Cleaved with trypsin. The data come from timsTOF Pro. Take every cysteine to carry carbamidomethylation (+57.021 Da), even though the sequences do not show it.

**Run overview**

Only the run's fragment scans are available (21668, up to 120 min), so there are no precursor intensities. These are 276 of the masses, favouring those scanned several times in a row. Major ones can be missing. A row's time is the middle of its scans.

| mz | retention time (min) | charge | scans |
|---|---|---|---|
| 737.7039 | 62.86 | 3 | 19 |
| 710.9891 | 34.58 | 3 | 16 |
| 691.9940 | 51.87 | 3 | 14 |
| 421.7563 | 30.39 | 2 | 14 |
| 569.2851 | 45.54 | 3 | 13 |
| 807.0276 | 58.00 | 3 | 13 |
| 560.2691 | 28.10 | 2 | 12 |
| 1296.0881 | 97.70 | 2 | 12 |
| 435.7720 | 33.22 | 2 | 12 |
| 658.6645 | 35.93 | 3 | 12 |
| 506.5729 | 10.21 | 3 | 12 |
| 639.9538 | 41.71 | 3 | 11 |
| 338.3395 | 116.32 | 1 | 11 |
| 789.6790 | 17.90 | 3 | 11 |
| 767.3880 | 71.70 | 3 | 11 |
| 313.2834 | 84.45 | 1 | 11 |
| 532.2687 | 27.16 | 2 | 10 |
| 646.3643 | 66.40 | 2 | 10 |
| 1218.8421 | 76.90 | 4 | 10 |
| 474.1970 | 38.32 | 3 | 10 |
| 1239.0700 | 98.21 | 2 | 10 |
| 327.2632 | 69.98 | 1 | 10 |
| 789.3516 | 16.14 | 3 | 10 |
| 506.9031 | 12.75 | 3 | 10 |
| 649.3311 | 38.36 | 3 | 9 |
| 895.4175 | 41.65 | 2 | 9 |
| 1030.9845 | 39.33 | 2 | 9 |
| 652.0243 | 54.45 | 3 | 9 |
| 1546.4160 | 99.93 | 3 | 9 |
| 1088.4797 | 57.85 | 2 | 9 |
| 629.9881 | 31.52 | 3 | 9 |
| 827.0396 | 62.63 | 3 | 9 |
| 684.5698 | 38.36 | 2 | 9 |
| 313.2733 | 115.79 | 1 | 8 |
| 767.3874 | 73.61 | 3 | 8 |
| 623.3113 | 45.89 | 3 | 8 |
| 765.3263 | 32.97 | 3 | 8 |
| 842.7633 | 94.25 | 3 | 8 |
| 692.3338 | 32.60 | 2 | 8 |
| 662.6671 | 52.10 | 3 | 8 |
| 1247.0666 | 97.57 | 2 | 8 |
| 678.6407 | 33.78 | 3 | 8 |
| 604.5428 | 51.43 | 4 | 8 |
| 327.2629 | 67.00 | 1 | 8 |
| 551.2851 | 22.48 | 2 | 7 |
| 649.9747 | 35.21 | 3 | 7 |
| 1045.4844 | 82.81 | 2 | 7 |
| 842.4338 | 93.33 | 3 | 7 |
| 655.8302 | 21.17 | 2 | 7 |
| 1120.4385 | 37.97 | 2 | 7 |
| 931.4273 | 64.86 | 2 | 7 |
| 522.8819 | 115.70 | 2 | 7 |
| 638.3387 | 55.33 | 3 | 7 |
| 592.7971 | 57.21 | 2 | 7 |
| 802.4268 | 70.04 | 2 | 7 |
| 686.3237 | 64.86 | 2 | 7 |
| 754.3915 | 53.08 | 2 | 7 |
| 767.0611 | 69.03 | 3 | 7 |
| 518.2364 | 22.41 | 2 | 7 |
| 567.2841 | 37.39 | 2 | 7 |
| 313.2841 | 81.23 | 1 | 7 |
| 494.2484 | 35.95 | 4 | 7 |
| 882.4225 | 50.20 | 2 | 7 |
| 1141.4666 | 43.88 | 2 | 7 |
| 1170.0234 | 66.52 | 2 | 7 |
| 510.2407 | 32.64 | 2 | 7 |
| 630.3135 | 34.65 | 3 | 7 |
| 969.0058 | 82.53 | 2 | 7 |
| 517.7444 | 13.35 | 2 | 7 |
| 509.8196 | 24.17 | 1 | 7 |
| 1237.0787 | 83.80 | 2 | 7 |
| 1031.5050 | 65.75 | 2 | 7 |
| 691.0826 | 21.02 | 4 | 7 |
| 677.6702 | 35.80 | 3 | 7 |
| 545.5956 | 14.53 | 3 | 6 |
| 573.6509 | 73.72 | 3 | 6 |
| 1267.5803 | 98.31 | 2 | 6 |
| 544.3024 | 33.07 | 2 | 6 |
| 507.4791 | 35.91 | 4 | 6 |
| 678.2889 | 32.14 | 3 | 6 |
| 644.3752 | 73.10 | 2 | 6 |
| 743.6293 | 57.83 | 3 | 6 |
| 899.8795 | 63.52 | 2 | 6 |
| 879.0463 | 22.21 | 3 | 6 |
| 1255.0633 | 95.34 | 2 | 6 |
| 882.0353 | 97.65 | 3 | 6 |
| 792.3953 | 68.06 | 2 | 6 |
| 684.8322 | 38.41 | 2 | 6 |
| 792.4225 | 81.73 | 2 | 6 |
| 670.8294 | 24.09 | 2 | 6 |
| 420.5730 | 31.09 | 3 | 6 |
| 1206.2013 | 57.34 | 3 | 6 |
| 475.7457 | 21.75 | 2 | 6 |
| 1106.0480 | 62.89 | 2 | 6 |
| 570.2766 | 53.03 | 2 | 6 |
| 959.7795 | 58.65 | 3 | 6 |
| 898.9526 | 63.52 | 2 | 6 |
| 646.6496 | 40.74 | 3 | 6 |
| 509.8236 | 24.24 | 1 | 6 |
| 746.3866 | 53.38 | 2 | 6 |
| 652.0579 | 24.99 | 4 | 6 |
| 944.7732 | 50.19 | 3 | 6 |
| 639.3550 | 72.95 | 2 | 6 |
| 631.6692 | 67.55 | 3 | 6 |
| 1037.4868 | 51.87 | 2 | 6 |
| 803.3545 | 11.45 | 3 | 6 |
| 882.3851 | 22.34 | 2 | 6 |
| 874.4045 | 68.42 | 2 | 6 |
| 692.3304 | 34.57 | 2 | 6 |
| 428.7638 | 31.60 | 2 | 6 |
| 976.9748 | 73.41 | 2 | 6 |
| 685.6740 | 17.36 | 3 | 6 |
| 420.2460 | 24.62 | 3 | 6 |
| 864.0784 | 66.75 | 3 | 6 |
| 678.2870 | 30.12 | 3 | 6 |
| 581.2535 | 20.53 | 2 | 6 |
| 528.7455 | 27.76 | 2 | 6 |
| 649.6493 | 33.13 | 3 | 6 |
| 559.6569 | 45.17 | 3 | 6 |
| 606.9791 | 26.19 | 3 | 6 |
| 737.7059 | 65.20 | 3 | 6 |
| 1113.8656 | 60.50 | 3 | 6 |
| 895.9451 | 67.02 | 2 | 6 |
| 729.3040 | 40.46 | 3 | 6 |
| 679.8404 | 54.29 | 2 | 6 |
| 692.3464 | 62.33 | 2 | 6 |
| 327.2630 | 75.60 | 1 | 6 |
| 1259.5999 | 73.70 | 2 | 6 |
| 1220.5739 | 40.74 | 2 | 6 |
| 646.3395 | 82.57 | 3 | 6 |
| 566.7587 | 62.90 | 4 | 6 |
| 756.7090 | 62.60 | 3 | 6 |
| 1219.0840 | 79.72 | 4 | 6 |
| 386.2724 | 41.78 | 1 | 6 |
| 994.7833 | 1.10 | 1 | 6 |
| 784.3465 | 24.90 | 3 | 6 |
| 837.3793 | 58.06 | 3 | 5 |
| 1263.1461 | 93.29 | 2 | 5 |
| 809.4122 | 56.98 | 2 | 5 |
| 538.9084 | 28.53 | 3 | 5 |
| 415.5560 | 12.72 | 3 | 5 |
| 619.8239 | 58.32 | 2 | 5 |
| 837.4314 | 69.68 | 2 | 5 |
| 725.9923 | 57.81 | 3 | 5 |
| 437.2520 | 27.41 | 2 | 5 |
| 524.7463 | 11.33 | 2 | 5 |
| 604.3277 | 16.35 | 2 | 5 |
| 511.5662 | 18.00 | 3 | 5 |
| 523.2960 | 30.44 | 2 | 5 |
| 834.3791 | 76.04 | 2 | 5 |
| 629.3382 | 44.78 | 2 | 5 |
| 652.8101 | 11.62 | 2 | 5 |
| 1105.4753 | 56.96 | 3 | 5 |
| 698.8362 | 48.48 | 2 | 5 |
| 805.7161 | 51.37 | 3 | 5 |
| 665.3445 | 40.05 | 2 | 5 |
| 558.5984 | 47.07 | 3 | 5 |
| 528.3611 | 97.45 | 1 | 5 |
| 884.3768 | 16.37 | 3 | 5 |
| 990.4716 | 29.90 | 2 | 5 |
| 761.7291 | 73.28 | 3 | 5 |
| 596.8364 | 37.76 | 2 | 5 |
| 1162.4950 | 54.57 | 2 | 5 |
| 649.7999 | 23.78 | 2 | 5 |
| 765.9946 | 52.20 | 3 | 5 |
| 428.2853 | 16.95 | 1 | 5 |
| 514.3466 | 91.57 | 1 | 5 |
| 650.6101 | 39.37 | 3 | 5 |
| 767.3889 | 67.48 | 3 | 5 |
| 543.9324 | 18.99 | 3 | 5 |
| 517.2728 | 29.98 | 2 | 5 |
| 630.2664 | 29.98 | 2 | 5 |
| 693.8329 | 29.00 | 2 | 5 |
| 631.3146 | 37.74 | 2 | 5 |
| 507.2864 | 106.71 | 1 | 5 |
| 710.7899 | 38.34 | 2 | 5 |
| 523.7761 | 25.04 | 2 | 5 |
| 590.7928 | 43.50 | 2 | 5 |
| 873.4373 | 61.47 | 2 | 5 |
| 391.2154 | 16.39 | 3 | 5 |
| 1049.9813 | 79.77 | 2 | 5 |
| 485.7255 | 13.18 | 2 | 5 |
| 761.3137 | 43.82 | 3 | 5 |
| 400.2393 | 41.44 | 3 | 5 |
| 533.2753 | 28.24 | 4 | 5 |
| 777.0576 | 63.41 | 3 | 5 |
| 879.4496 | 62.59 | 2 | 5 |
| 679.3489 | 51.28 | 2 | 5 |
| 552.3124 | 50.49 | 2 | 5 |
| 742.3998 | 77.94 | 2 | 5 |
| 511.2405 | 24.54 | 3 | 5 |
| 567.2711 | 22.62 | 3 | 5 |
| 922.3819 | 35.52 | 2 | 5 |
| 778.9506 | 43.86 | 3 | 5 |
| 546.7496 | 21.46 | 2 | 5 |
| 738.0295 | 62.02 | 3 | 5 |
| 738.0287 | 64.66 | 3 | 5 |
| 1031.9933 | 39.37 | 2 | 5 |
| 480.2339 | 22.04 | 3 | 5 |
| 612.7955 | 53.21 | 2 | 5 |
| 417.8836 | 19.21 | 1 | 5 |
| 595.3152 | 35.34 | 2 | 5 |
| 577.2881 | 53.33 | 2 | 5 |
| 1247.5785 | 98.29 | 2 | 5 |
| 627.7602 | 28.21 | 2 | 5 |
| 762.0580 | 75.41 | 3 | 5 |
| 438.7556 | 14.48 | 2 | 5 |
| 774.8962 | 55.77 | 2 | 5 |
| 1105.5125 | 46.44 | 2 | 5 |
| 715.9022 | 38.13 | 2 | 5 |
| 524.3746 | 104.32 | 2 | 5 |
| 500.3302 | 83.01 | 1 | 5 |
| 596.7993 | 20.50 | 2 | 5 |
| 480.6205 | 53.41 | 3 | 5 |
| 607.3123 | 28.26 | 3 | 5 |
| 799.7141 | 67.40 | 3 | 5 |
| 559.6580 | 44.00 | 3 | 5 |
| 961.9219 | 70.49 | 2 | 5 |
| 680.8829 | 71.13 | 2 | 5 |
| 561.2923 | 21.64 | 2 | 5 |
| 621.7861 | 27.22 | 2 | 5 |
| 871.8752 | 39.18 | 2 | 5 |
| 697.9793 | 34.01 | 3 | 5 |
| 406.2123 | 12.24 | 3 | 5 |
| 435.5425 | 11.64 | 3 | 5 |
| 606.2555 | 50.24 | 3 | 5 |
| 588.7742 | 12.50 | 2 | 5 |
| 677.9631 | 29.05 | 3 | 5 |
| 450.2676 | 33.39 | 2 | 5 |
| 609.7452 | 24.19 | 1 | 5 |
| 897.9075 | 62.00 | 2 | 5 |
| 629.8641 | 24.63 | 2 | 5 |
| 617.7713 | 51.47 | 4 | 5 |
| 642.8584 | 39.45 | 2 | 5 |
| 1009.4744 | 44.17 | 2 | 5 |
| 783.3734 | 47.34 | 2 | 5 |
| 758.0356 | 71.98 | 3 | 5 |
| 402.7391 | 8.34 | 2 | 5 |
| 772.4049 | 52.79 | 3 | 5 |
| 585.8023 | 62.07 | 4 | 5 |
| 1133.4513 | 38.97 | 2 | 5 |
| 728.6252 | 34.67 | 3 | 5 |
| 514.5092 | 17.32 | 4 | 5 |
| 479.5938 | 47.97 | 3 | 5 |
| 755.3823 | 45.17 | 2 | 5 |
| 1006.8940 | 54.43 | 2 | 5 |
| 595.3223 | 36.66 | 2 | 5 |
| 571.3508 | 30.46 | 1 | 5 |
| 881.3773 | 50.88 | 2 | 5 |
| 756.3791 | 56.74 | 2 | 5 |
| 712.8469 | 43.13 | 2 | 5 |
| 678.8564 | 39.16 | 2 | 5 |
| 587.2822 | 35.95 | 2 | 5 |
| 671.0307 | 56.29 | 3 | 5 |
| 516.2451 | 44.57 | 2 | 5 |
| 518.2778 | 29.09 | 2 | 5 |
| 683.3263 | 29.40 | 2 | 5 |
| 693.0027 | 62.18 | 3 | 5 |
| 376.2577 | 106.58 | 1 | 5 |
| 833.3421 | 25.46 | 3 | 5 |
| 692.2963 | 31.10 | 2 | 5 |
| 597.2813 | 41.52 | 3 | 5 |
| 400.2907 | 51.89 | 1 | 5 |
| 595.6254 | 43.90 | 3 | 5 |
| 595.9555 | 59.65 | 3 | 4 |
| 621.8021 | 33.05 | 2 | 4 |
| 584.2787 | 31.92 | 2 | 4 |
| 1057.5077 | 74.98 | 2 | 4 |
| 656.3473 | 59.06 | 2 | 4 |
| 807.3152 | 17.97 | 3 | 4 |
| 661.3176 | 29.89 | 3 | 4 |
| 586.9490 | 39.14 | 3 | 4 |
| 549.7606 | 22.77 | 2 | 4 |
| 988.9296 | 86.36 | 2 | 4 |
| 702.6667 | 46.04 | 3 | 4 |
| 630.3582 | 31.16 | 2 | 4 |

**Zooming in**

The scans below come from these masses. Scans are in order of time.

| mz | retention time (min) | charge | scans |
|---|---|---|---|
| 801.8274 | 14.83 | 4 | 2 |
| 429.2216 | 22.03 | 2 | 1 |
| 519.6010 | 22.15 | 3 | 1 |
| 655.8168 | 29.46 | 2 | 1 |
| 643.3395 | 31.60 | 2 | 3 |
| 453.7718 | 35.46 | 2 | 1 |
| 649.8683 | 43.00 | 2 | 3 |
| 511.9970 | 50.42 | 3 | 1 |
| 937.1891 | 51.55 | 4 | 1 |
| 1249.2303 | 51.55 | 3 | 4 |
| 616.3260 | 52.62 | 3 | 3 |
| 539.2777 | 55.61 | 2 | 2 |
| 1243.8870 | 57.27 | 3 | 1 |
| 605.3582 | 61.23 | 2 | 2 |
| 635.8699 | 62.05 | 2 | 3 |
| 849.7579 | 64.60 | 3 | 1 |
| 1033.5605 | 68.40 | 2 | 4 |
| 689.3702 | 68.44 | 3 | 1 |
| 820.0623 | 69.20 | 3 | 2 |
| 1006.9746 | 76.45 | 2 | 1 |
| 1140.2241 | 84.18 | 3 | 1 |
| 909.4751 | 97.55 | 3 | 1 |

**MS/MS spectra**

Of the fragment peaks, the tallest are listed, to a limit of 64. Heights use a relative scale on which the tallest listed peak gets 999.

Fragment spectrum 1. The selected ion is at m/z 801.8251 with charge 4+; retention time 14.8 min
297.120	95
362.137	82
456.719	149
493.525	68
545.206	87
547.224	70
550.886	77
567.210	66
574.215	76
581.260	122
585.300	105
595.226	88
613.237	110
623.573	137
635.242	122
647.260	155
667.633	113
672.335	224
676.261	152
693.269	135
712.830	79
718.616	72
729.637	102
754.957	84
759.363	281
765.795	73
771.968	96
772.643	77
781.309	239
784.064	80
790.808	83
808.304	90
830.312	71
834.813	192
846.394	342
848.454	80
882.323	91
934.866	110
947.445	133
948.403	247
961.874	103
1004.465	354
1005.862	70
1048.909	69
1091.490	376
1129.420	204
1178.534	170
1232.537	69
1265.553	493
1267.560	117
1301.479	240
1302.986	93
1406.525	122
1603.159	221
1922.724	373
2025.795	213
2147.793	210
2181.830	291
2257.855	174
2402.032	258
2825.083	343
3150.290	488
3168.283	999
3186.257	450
Proposed peptide: SHSSSSSHSSSSSSSSSSNSASSSGTSSSFGFSK
How sure: strong, 90%
Fragment matches:
* 581.26 = y12-NH3++
* 585.30 = y5
* 623.57 = b20+++
* 647.26 = b21+++
* 672.34 = y6
* 676.26 = b22+++
* 759.36 = y7
* 790.81 = b17++
* 846.39 = y8
* 882.32 = b19-H2O++
* 934.87 = b20++
* 947.45 = y9
* 961.87 = b21-NH3++
* 1004.47 = y10
* 1048.91 = b23-NH3++
* 1091.49 = y11
* 1129.42 = b25++
* 1178.53 = y12
* 1265.55 = y13
* 1301.48 = b14-H2O
* 1406.53 = b15
* 1922.72 = b21-NH3
* 2257.86 = b25

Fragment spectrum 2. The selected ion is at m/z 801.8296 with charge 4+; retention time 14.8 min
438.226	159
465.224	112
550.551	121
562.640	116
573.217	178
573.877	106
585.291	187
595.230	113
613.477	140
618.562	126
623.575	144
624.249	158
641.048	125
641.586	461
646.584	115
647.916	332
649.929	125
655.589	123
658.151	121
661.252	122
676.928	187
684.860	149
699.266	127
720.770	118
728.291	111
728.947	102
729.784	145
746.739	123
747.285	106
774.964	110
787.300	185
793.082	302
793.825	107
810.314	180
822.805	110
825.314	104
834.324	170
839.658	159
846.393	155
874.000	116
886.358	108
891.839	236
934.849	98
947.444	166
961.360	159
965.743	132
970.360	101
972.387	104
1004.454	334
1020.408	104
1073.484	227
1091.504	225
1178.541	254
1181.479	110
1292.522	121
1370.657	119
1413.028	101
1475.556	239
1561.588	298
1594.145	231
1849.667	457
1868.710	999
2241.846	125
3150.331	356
The same precursor as scan 1 and at about the same time. The peaks in common include that scan's b20++, b20+++, y5, y8, y9, y10, y11 and y12.
Proposed peptide: SHSSSSSHSSSSSSSSSSNSASSSGTSSSFGFSK
How sure: strong, 90%
Fragment matches:
* 438.23 = y4
* 465.22 = y9-H2O++
* 573.22 = b6
* 585.29 = y5
* 623.58 = b20+++
* 747.29 = b16++
* 825.31 = b18-H2O++
* 834.32 = b18++
* 846.39 = y8
* 874.00 = b29+++
* 934.85 = b20++
* 947.44 = y9
* 961.36 = b21-H2O++
* 970.36 = b21++
* 1004.45 = y10
* 1073.48 = y11-H2O
* 1091.50 = y11
* 1178.54 = y12
* 1475.56 = b16-H2O
* 1868.71 = b20

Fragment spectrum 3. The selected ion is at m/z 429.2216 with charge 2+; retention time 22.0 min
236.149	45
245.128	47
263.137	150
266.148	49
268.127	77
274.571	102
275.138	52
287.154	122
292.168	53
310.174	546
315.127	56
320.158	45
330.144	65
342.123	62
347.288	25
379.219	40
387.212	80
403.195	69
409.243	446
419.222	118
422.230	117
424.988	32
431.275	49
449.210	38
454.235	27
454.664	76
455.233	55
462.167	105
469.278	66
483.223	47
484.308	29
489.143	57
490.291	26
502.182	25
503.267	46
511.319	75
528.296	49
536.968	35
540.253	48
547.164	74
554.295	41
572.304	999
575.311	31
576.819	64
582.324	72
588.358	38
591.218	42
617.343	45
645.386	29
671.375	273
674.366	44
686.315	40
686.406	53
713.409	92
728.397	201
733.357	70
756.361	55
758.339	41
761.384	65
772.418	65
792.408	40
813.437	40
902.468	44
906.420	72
Proposed peptide: EGVYVYK
How sure: very strong, 98%
Fragment matches:
* 263.14 = int(VY)
* 268.13 = b3-H2O
* 310.17 = y2
* 320.16 = int(GVY)
* 409.24 = y3
* 449.21 = b4
* 554.30 = y4-H2O
* 572.30 = y4
* 671.38 = y5
* 728.40 = y6

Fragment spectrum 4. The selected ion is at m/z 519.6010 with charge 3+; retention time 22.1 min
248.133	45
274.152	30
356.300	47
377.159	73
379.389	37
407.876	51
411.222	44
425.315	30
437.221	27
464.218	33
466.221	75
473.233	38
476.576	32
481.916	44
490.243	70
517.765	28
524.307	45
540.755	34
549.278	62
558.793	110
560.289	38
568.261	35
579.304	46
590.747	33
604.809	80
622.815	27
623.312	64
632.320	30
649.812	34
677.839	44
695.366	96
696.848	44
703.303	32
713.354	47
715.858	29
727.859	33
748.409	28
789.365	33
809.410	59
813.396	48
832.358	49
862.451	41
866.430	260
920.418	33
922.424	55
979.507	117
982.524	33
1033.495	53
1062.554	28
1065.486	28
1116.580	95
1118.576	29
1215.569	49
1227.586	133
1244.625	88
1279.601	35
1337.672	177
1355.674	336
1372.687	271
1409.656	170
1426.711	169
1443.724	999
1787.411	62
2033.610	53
Proposed peptide: IAQQHLGNGNLYTK
How sure: strong, 90%
Fragment matches:
* 411.22 = y3
* 481.92 = y13+++
* 524.31 = y4
* 558.79 = y10++
* 560.29 = b5-H2O
* 622.82 = y11++
* 677.84 = y12-H2O++
* 695.37 = y6
* 696.85 = b13-H2O++
* 713.35 = y13-H2O++
* 748.41 = b7
* 809.41 = y7
* 862.45 = b8
* 866.43 = y8
* 979.51 = y9
* 1033.50 = b10
* 1116.58 = y10
* 1227.59 = y11-NH3
* 1244.63 = y11
* 1355.67 = y12-NH3
* 1372.69 = y12
* 1426.71 = y13-NH3
* 1443.72 = y13

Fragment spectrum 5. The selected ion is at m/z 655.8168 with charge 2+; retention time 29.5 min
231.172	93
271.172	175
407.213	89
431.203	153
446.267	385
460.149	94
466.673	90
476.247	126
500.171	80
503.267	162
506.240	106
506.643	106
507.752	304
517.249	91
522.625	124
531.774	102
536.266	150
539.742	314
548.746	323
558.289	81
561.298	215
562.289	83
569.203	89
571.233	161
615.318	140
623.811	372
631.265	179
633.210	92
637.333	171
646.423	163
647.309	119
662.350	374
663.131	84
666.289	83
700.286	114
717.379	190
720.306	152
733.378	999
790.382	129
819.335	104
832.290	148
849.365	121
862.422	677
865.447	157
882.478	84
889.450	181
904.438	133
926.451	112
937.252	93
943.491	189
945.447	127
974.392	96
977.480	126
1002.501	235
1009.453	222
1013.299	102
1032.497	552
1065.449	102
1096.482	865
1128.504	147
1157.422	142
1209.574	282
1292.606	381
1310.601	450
Proposed peptide: not identified

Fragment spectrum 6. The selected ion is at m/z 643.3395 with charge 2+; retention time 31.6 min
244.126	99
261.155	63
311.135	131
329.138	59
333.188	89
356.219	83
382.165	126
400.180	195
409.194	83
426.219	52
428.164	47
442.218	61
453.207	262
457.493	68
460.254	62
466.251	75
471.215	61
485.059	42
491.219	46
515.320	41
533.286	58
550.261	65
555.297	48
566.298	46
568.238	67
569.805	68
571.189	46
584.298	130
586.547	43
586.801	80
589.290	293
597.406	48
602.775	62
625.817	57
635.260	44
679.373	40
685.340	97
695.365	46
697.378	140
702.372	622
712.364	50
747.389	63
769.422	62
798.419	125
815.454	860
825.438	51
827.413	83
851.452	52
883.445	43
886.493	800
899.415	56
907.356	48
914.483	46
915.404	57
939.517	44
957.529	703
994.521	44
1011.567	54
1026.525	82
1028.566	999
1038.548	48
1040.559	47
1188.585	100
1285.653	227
Proposed peptide: EQAAAIIEQANK
How sure: very strong, 99%
Fragment matches:
* 244.13 = y2-NH3
* 261.16 = y2
* 311.14 = b3-H2O
* 329.14 = b3
* 382.17 = b4-H2O
* 400.18 = b4
* 453.21 = b5-H2O
* 460.25 = y4
* 471.22 = b5
* 569.81 = y11-H2O++
* 584.30 = b6
* 589.29 = y5
* 679.37 = b7-H2O
* 685.34 = y6-NH3
* 697.38 = b7
* 702.37 = y6
* 815.45 = y7
* 886.49 = y8
* 939.52 = y9-H2O
* 957.53 = y9
* 1028.57 = y10

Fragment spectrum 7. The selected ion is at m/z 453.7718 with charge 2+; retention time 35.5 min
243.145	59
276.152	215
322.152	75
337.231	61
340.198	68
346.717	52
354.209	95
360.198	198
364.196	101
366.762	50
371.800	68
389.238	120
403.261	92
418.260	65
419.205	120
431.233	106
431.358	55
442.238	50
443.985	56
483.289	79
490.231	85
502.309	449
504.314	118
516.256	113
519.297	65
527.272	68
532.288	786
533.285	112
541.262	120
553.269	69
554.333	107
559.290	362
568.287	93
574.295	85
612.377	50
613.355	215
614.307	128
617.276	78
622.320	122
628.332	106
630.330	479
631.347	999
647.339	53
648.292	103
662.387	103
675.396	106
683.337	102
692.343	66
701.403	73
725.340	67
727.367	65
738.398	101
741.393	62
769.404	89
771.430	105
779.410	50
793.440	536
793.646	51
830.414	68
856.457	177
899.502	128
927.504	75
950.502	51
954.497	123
Proposed peptide: no reliable match

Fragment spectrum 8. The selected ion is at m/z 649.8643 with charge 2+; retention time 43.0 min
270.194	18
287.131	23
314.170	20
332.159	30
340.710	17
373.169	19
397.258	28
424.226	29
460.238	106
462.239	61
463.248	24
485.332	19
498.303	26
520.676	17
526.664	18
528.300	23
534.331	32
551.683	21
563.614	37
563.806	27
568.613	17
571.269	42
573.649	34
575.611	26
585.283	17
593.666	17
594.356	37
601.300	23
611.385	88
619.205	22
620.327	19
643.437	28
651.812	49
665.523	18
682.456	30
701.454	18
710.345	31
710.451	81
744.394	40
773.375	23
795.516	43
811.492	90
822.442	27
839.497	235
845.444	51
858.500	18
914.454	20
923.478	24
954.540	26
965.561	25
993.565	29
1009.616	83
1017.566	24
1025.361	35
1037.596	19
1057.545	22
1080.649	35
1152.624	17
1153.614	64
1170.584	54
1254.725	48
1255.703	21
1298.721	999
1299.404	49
Proposed peptide: RLIDIVEPTDK
How sure: very strong, 99%
Fragment matches:
* 270.19 = b2
* 460.24 = y4
* 498.30 = b4
* 571.27 = y5-H2O
* 594.36 = b5-NH3
* 611.39 = b5
* 682.46 = a6
* 710.45 = b6
* 839.50 = b7
* 1037.60 = b9
* 1152.62 = b10
* 1298.72 = precursor

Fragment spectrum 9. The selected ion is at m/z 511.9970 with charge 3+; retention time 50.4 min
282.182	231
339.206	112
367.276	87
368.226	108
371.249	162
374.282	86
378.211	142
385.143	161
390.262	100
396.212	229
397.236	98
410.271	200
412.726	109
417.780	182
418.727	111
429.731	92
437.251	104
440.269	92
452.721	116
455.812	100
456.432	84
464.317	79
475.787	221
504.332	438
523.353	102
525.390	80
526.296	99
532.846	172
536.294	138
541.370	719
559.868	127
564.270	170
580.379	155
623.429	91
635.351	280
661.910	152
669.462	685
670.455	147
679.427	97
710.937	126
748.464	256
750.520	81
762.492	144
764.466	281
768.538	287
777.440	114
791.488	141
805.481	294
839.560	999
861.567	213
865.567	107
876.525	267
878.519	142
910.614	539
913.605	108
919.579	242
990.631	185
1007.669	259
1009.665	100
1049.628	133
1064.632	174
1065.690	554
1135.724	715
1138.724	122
Proposed peptide: LVSVAGPAAVKPAIIK
How sure: very strong, 99%
Fragment matches:
* 282.18 = b3-H2O
* 339.21 = int(PAAV)
* 455.81 = y9++
* 504.33 = y10++
* 532.85 = y11++
* 541.37 = y5
* 669.46 = y6
* 710.94 = y15++
* 768.54 = y7
* 839.56 = y8
* 910.61 = y9
* 990.63 = y10-NH3
* 1007.67 = y10
* 1135.72 = y12

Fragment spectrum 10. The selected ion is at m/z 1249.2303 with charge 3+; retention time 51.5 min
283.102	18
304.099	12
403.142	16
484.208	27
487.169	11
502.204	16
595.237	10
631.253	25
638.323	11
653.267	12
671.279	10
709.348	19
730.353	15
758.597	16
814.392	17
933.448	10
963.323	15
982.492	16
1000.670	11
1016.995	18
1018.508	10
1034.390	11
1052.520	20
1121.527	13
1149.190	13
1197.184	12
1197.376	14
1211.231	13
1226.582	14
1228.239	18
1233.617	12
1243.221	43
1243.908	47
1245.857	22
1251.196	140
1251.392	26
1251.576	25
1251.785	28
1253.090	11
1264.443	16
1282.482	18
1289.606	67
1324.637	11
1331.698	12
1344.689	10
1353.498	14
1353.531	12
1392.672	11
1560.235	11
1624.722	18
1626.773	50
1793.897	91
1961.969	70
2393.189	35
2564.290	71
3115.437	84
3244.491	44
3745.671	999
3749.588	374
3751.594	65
Proposed peptide: DDATVEGCDGYVASTTAAPAPAPAPAPAPM[Oxidation]PAAM[Oxidation]TDKK
How sure: strong, 90%
Fragment matches:
* 403.14 = b4
* 484.21 = b5-H2O
* 502.20 = b5
* 631.25 = b6
* 638.32 = y5
* 709.35 = y6
* 963.32 = b9
* 1017.00 = y21++
* 1052.52 = y22++
* 1121.53 = y10
* 1243.22 = precursor-H2O+++
* 1282.48 = b12
* 1289.61 = y12
* 1353.53 = b13
* 1793.90 = y18
* 1961.97 = y20
* 2393.19 = y25
* 3115.44 = y32
* 3244.49 = y33
* 3745.67 = precursor

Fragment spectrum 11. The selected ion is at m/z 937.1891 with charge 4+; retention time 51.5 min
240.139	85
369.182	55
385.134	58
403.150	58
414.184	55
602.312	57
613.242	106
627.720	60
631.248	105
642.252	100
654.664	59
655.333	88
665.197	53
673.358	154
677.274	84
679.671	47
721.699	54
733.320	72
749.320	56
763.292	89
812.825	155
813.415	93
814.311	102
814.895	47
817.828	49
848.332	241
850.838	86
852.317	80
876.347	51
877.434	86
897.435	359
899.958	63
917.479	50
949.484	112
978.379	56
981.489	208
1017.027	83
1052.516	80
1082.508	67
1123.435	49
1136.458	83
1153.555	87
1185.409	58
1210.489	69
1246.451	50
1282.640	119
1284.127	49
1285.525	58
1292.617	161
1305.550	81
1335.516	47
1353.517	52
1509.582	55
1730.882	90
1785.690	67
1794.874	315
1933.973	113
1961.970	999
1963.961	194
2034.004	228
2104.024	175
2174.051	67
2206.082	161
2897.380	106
The same neutral mass as scan 10, at another charge and at about the same time. Shared peaks include that scan's b4, b6, b13, y20 and y22++.
Proposed peptide: DDATVEGCDGYVASTTAAPAPAPAPAPAPM[Oxidation]PAAM[Oxidation]TDKK
How sure: weak, 60%
Fragment matches:
* 385.13 = b4-H2O
* 403.15 = b4
* 613.24 = b6-H2O
* 631.25 = b6
* 654.66 = y20+++
* 813.42 = y16++
* 877.43 = y8
* 897.44 = y18++
* 949.48 = y20-CH4SO++
* 981.49 = y20++
* 1017.03 = y21++
* 1052.52 = y22++
* 1153.56 = y24++
* 1335.52 = b13-H2O
* 1353.52 = b13
* 1961.97 = y20
* 2104.02 = y22

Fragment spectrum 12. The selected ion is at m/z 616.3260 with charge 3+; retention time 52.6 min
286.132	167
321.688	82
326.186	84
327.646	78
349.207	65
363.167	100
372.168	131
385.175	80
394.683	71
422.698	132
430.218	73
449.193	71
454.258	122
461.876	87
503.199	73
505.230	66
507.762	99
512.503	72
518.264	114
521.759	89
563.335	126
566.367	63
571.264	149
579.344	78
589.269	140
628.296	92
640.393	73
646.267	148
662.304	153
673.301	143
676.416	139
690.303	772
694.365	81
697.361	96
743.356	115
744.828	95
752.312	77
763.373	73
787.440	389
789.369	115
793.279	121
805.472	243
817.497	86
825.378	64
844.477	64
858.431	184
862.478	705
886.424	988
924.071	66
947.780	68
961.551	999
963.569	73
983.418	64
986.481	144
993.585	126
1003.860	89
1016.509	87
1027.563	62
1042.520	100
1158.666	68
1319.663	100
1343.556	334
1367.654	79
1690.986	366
Proposed peptide: DRESTTPVVGEITLTTK
How sure: very strong, 99%
Fragment matches:
* 286.13 = b5-H2O++
* 349.21 = y3
* 385.18 = b7-H2O++
* 521.76 = b10++
* 563.34 = y5
* 579.34 = y11++
* 589.27 = b5
* 662.30 = a6
* 676.42 = y6
* 690.30 = b6
* 805.47 = y7
* 844.48 = y8-H2O
* 858.43 = a8
* 862.48 = y8
* 886.42 = b8
* 961.55 = y9
* 1042.52 = b10
* 1367.65 = b13-H2O

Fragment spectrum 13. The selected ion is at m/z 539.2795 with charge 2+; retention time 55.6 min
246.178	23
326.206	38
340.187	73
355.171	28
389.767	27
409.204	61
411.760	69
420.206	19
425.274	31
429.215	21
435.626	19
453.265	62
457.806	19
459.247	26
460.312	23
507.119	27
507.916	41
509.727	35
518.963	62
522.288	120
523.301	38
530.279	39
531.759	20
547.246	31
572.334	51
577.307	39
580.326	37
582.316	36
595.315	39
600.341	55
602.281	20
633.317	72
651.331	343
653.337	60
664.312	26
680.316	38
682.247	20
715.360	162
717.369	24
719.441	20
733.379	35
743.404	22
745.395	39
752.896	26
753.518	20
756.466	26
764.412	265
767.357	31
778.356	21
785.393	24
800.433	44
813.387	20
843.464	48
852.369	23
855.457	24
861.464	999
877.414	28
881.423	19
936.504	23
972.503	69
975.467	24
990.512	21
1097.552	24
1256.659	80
Proposed peptide: SEPLELFDK
How sure: very strong, 99%
Fragment matches:
* 409.20 = y3
* 453.27 = int(PLEL)
* 522.29 = y4
* 633.32 = y5-H2O
* 651.33 = y5
* 715.36 = int(PLELFD)
* 764.41 = y6
* 861.46 = y7
* 972.50 = y8-H2O
* 990.51 = y8

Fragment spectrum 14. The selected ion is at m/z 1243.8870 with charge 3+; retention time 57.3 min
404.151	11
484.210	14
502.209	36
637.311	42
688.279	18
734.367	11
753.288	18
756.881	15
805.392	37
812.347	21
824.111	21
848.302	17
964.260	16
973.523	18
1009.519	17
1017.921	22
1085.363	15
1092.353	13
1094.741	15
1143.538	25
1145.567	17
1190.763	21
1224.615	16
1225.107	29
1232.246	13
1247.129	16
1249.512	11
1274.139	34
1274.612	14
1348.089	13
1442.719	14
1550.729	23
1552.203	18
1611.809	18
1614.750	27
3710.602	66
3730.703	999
Proposed peptide: DDATVEGCDGYVASTTAAPAPAPAPAPAPM[Oxidation]PAAMTDKK
How sure: very weak, 30%
Other possibilities: DDATVEGCDGYVASTTAAPAPAPAPAPAPMPAAM[Oxidation]TDKK (very weak, 25%)
Localization is not certain.
Fragment matches under the best match:
* 484.21 = b5-H2O
* 502.21 = b5
* 637.31 = y12++
* 688.28 = b7
* 756.88 = y15++
* 805.39 = y16++
* 848.30 = b8
* 1143.54 = y35+++
* 1145.57 = y24++
* 1224.62 = y26++
* 1225.11 = y26++ iso1
* 1274.14 = y27++
* 1614.75 = y33++

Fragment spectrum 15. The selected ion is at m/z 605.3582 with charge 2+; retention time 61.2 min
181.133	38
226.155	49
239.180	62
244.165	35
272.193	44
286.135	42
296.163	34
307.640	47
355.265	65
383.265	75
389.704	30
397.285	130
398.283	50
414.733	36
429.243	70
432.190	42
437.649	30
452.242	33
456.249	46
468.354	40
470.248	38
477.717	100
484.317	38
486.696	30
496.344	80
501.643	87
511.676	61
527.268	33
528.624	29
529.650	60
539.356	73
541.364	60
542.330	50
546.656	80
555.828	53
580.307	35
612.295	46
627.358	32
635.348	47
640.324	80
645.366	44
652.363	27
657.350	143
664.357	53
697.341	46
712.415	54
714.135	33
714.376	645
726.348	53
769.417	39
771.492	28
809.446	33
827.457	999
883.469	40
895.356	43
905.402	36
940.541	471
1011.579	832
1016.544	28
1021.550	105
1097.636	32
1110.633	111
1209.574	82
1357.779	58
Proposed peptide: VVAILGDLQGPK
How sure: very strong, 99%
Fragment matches:
* 181.13 = b2-H2O
* 226.16 = y2-H2O
* 244.17 = y2
* 383.27 = b4
* 429.24 = y4
* 468.35 = a5
* 496.34 = b5
* 542.33 = y5
* 555.83 = y11++
* 640.32 = y6-NH3
* 657.35 = y6
* 697.34 = y7-NH3
* 714.38 = y7
* 809.45 = y8-H2O
* 827.46 = y8
* 940.54 = y9
* 1011.58 = y10
* 1110.63 = y11

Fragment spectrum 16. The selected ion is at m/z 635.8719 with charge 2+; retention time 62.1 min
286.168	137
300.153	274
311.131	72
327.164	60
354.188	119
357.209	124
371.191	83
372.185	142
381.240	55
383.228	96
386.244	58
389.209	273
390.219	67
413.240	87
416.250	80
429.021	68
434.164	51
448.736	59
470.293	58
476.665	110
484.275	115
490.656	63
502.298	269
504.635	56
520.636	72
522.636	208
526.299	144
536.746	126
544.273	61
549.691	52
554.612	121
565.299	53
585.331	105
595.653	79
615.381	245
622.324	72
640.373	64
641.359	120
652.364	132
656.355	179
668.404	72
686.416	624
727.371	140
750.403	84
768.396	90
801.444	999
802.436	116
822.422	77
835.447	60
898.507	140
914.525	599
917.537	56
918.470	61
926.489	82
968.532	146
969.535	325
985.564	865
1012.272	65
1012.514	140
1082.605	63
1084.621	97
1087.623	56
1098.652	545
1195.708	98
Proposed peptide: TAIAIDAIINQK
How sure: very strong, 99%
Fragment matches:
* 300.15 = int(AID)
* 357.21 = b4
* 371.19 = int(AIDA)
* 372.19 = y3-NH3
* 389.21 = y3
* 413.24 = int(IAID)
* 470.29 = b5
* 484.28 = y9-H2O++
* 502.30 = y4
* 585.33 = b6
* 615.38 = y5
* 656.36 = b7
* 686.42 = y6
* 801.44 = y7
* 914.53 = y8
* 968.53 = y9-NH3
* 985.56 = y9
* 1098.65 = y10

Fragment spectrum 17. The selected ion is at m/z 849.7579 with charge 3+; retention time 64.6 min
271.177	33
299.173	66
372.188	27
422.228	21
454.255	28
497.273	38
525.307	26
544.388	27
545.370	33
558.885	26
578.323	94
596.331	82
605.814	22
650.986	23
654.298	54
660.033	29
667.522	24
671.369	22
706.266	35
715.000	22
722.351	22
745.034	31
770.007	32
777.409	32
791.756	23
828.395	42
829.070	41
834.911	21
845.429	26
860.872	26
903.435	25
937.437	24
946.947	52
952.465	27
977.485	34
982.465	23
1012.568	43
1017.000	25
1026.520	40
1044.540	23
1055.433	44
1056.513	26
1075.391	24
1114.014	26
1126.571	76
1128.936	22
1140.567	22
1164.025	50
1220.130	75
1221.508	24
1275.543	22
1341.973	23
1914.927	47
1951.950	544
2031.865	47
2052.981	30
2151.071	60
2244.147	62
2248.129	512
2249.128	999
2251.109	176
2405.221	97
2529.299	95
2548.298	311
Proposed peptide: AAGVPTVPGSDGPLSDNPDEIRAIAK
How sure: weak, 60%
Fragment matches:
* 271.18 = y5-NH3++
* 299.17 = b4
* 497.27 = b6
* 578.32 = b7-H2O
* 596.33 = b7
* 952.47 = b11
* 1012.57 = y9
* 1017.00 = y20-H2O++
* 1951.95 = y19
* 2249.13 = y22
* 2405.22 = y24

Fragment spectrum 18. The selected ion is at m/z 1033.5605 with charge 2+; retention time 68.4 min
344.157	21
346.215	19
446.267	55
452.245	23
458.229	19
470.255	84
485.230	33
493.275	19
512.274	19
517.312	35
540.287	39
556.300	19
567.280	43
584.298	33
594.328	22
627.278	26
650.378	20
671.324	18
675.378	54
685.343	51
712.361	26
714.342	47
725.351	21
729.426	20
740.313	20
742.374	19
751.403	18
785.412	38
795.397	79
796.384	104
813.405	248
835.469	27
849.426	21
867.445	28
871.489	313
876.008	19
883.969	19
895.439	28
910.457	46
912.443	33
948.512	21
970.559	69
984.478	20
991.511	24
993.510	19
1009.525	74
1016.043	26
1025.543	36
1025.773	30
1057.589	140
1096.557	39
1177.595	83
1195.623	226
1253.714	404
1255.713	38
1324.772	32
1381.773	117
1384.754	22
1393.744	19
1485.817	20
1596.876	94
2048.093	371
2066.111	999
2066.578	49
Proposed peptide: GLEVANTGAPVSVPVGTATLGR
How sure: very strong, 99%
Fragment matches:
* 344.16 = int(ANTG)
* 446.27 = y4
* 452.25 = b5-H2O
* 470.26 = b5
* 517.31 = y5
* 567.28 = b6-NH3
* 584.30 = b6
* 675.38 = y7
* 685.34 = b7
* 725.35 = b8-NH3
* 742.37 = b8
* 785.41 = a9
* 795.40 = b9-H2O
* 796.38 = b9-NH3
* 813.41 = b9
* 871.49 = y9
* 883.97 = y19++
* 910.46 = b10
* 948.51 = y20++
* 970.56 = y10
* 991.51 = b11-H2O
* 1009.53 = b11
* 1057.59 = y11
* 1096.56 = b12
* 1177.60 = b13-H2O
* 1195.62 = b13
* 1253.71 = y13
* 1324.77 = y14
* 1381.77 = y15
* 1596.88 = y17
* 2066.11 = precursor

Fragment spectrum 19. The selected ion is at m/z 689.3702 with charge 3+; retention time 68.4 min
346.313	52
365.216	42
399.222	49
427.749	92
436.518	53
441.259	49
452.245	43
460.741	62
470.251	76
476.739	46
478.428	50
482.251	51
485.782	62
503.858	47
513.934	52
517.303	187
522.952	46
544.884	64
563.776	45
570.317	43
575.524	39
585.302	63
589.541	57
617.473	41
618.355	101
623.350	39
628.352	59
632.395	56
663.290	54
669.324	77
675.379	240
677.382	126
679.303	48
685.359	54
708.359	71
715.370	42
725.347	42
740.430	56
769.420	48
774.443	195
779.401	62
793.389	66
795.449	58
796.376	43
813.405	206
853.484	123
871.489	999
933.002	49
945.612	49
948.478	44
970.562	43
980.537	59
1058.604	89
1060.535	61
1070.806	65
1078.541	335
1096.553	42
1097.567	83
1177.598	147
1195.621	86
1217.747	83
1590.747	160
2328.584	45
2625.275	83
Same neutral mass as scan 18, at another charge and at about the same time. Shared peaks include that scan's b7, b9, b12, b13, y5, y7, y9 and y10.
Proposed peptide: GLEVANTGAPVSVPVGTATLGR
How sure: strong, 90%
Fragment matches:
* 399.22 = b4
* 452.25 = b5-H2O
* 470.25 = b5
* 485.78 = y10++
* 517.30 = y5
* 570.32 = y12-NH3++
* 618.36 = y6
* 675.38 = y7
* 685.36 = b7
* 725.35 = b8-NH3
* 774.44 = y8
* 796.38 = b9-NH3
* 813.41 = b9
* 853.48 = y9-H2O
* 871.49 = y9
* 970.56 = y10
* 1078.54 = b12-H2O
* 1096.55 = b12
* 1177.60 = b13-H2O
* 1195.62 = b13

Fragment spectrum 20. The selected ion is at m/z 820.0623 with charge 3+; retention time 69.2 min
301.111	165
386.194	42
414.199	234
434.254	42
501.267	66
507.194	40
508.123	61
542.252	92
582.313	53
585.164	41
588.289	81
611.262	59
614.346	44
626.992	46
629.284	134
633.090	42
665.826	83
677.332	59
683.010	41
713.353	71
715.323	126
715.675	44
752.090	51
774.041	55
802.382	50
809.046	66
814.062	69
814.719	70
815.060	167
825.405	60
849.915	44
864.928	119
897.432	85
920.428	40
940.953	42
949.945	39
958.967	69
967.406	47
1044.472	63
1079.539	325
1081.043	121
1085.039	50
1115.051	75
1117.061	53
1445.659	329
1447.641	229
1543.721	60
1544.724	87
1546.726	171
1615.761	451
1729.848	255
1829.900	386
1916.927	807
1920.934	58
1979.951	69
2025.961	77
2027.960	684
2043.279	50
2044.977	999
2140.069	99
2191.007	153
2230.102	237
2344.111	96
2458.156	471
Proposed peptide: NDALQSTLAVN[Deamidated]GQTFHYYSLSK
How sure: strong, 95%
Fragment matches:
* 301.11 = b3
* 414.20 = b4
* 434.25 = y4
* 542.25 = b5
* 611.26 = b6-H2O
* 629.28 = b6
* 665.83 = y11++
* 814.06 = precursor-H2O+++
* 825.41 = b8-H2O
* 849.92 = b16++
* 864.93 = y15++
* 897.43 = y7
* 949.95 = y17-H2O++
* 958.97 = y17++
* 1079.54 = y19++
* 1115.05 = y20++
* 1445.66 = y12
* 1543.72 = b15-H2O
* 1544.72 = y13
* 1615.76 = y14
* 1829.90 = y16
* 1916.93 = y17
* 2027.96 = y18-NH3
* 2044.98 = y18
* 2140.07 = y19-H2O
* 2344.11 = y21
* 2458.16 = precursor

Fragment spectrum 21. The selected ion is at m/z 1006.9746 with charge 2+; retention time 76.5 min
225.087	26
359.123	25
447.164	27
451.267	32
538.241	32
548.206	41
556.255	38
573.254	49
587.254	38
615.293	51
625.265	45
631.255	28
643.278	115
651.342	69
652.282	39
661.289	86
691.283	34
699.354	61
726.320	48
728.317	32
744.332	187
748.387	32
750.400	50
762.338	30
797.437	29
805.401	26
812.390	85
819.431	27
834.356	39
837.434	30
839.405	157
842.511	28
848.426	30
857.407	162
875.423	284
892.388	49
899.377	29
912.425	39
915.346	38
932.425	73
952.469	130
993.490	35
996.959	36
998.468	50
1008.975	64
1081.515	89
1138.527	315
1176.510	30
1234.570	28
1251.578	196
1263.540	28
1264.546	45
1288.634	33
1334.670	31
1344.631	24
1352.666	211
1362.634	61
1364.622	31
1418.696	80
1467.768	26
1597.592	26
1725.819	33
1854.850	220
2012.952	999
Proposed peptide: SAAGCTITLGEDSVAEYLR
How sure: very strong, 99%
Fragment matches:
* 447.16 = b5
* 451.27 = y3
* 548.21 = b6
* 643.28 = b7-H2O
* 651.34 = y5
* 661.29 = b7
* 744.33 = b8-H2O
* 750.40 = y6
* 762.34 = b8
* 819.43 = y7-H2O
* 837.43 = y7
* 857.41 = b9-H2O
* 875.42 = b9
* 932.43 = b10
* 952.47 = y8
* 998.47 = precursor-NH3++
* 1081.52 = y9
* 1138.53 = y10
* 1176.51 = b12
* 1234.57 = y11-NH3
* 1263.54 = b13
* 1334.67 = y12-H2O
* 1344.63 = b14-H2O
* 1352.67 = y12
* 1362.63 = b14
* 1854.85 = y17
* 2012.95 = precursor

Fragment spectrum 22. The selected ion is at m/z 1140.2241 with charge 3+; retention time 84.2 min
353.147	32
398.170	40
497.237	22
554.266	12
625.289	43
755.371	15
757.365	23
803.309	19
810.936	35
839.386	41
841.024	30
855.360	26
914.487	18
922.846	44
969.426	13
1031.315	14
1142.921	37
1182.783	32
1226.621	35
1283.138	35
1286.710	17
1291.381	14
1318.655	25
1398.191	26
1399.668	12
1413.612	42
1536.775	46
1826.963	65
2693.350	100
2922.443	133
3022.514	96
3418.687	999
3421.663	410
Proposed peptide: YAYVGATGAFGTVLAGRVANPTDVVEGYGDVSNK
How sure: weak, 60%
Fragment matches:
* 398.17 = b3
* 497.24 = b4
* 554.27 = b5
* 625.29 = b6
* 839.39 = y8
* 1283.14 = y25++
* 1318.66 = y26++
* 2693.35 = y27
* 2922.44 = y30
* 3418.69 = precursor

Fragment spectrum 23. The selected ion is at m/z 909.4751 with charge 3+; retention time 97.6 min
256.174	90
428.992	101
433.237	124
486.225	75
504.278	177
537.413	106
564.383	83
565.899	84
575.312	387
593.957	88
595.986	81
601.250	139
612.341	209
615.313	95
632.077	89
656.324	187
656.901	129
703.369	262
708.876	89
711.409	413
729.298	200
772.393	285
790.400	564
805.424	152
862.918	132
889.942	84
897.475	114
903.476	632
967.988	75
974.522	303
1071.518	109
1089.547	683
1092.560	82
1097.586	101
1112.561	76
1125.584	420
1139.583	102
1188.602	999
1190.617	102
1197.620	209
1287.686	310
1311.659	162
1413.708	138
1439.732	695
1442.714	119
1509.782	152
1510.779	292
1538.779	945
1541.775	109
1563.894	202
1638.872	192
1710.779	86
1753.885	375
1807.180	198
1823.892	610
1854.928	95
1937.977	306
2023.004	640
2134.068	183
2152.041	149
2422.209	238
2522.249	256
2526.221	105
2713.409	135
Proposed peptide: VRVDAAVADDIADQVVDAISQAAQTGK
How sure: very strong, 99%
Fragment matches:
* 256.17 = b2
* 433.24 = y4
* 504.28 = y5
* 575.31 = y6
* 612.34 = b6
* 656.32 = b13++
* 703.37 = y7
* 711.41 = b7
* 772.39 = y8-H2O
* 790.40 = y8
* 897.48 = b9
* 903.48 = y9
* 974.52 = y10
* 1089.55 = y11
* 1097.59 = a11
* 1125.58 = b11
* 1188.60 = y12
* 1287.69 = y13
* 1311.66 = b13
* 1510.78 = a15
* 1538.78 = b15
* 1823.89 = b18
* 2134.07 = b21-H2O
* 2152.04 = b21
* 2422.21 = b24

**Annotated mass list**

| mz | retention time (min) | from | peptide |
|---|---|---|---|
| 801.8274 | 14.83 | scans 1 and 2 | SHSSSSSHSSSSSSSSSSNSASSSGTSSSFGFSK |
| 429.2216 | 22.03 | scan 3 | EGVYVYK |
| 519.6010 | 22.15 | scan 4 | IAQQHLGNGNLYTK |
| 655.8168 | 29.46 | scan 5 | unassigned |
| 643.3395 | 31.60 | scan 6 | EQAAAIIEQANK |
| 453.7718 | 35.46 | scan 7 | unassigned |
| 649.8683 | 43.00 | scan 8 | RLIDIVEPTDK |
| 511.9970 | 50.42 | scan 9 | LVSVAGPAAVKPAIIK |
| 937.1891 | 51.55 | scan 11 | DDATVEGCDGYVASTTAAPAPAPAPAPAPM[Oxidation]PAAM[Oxidation]TDKK (uncertain) |
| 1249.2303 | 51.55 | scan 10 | DDATVEGCDGYVASTTAAPAPAPAPAPAPM[Oxidation]PAAM[Oxidation]TDKK |
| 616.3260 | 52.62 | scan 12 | DRESTTPVVGEITLTTK |
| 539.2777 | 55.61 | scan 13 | SEPLELFDK |
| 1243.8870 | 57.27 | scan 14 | DDATVEGCDGYVASTTAAPAPAPAPAPAPM[Oxidation]PAAMTDKK (only a guess) |
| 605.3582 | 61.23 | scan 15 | VVAILGDLQGPK |
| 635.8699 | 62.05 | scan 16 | TAIAIDAIINQK |
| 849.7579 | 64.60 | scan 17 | AAGVPTVPGSDGPLSDNPDEIRAIAK (uncertain) |
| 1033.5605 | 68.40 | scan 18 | GLEVANTGAPVSVPVGTATLGR |
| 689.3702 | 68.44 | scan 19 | GLEVANTGAPVSVPVGTATLGR |
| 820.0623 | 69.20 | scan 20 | NDALQSTLAVN[Deamidated]GQTFHYYSLSK |
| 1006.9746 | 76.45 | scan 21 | SAAGCTITLGEDSVAEYLR |
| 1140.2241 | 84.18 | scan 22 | YAYVGATGAFGTVLAGRVANPTDVVEGYGDVSNK (uncertain) |
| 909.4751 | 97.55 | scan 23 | VRVDAAVADDIADQVVDAISQAAQTGK |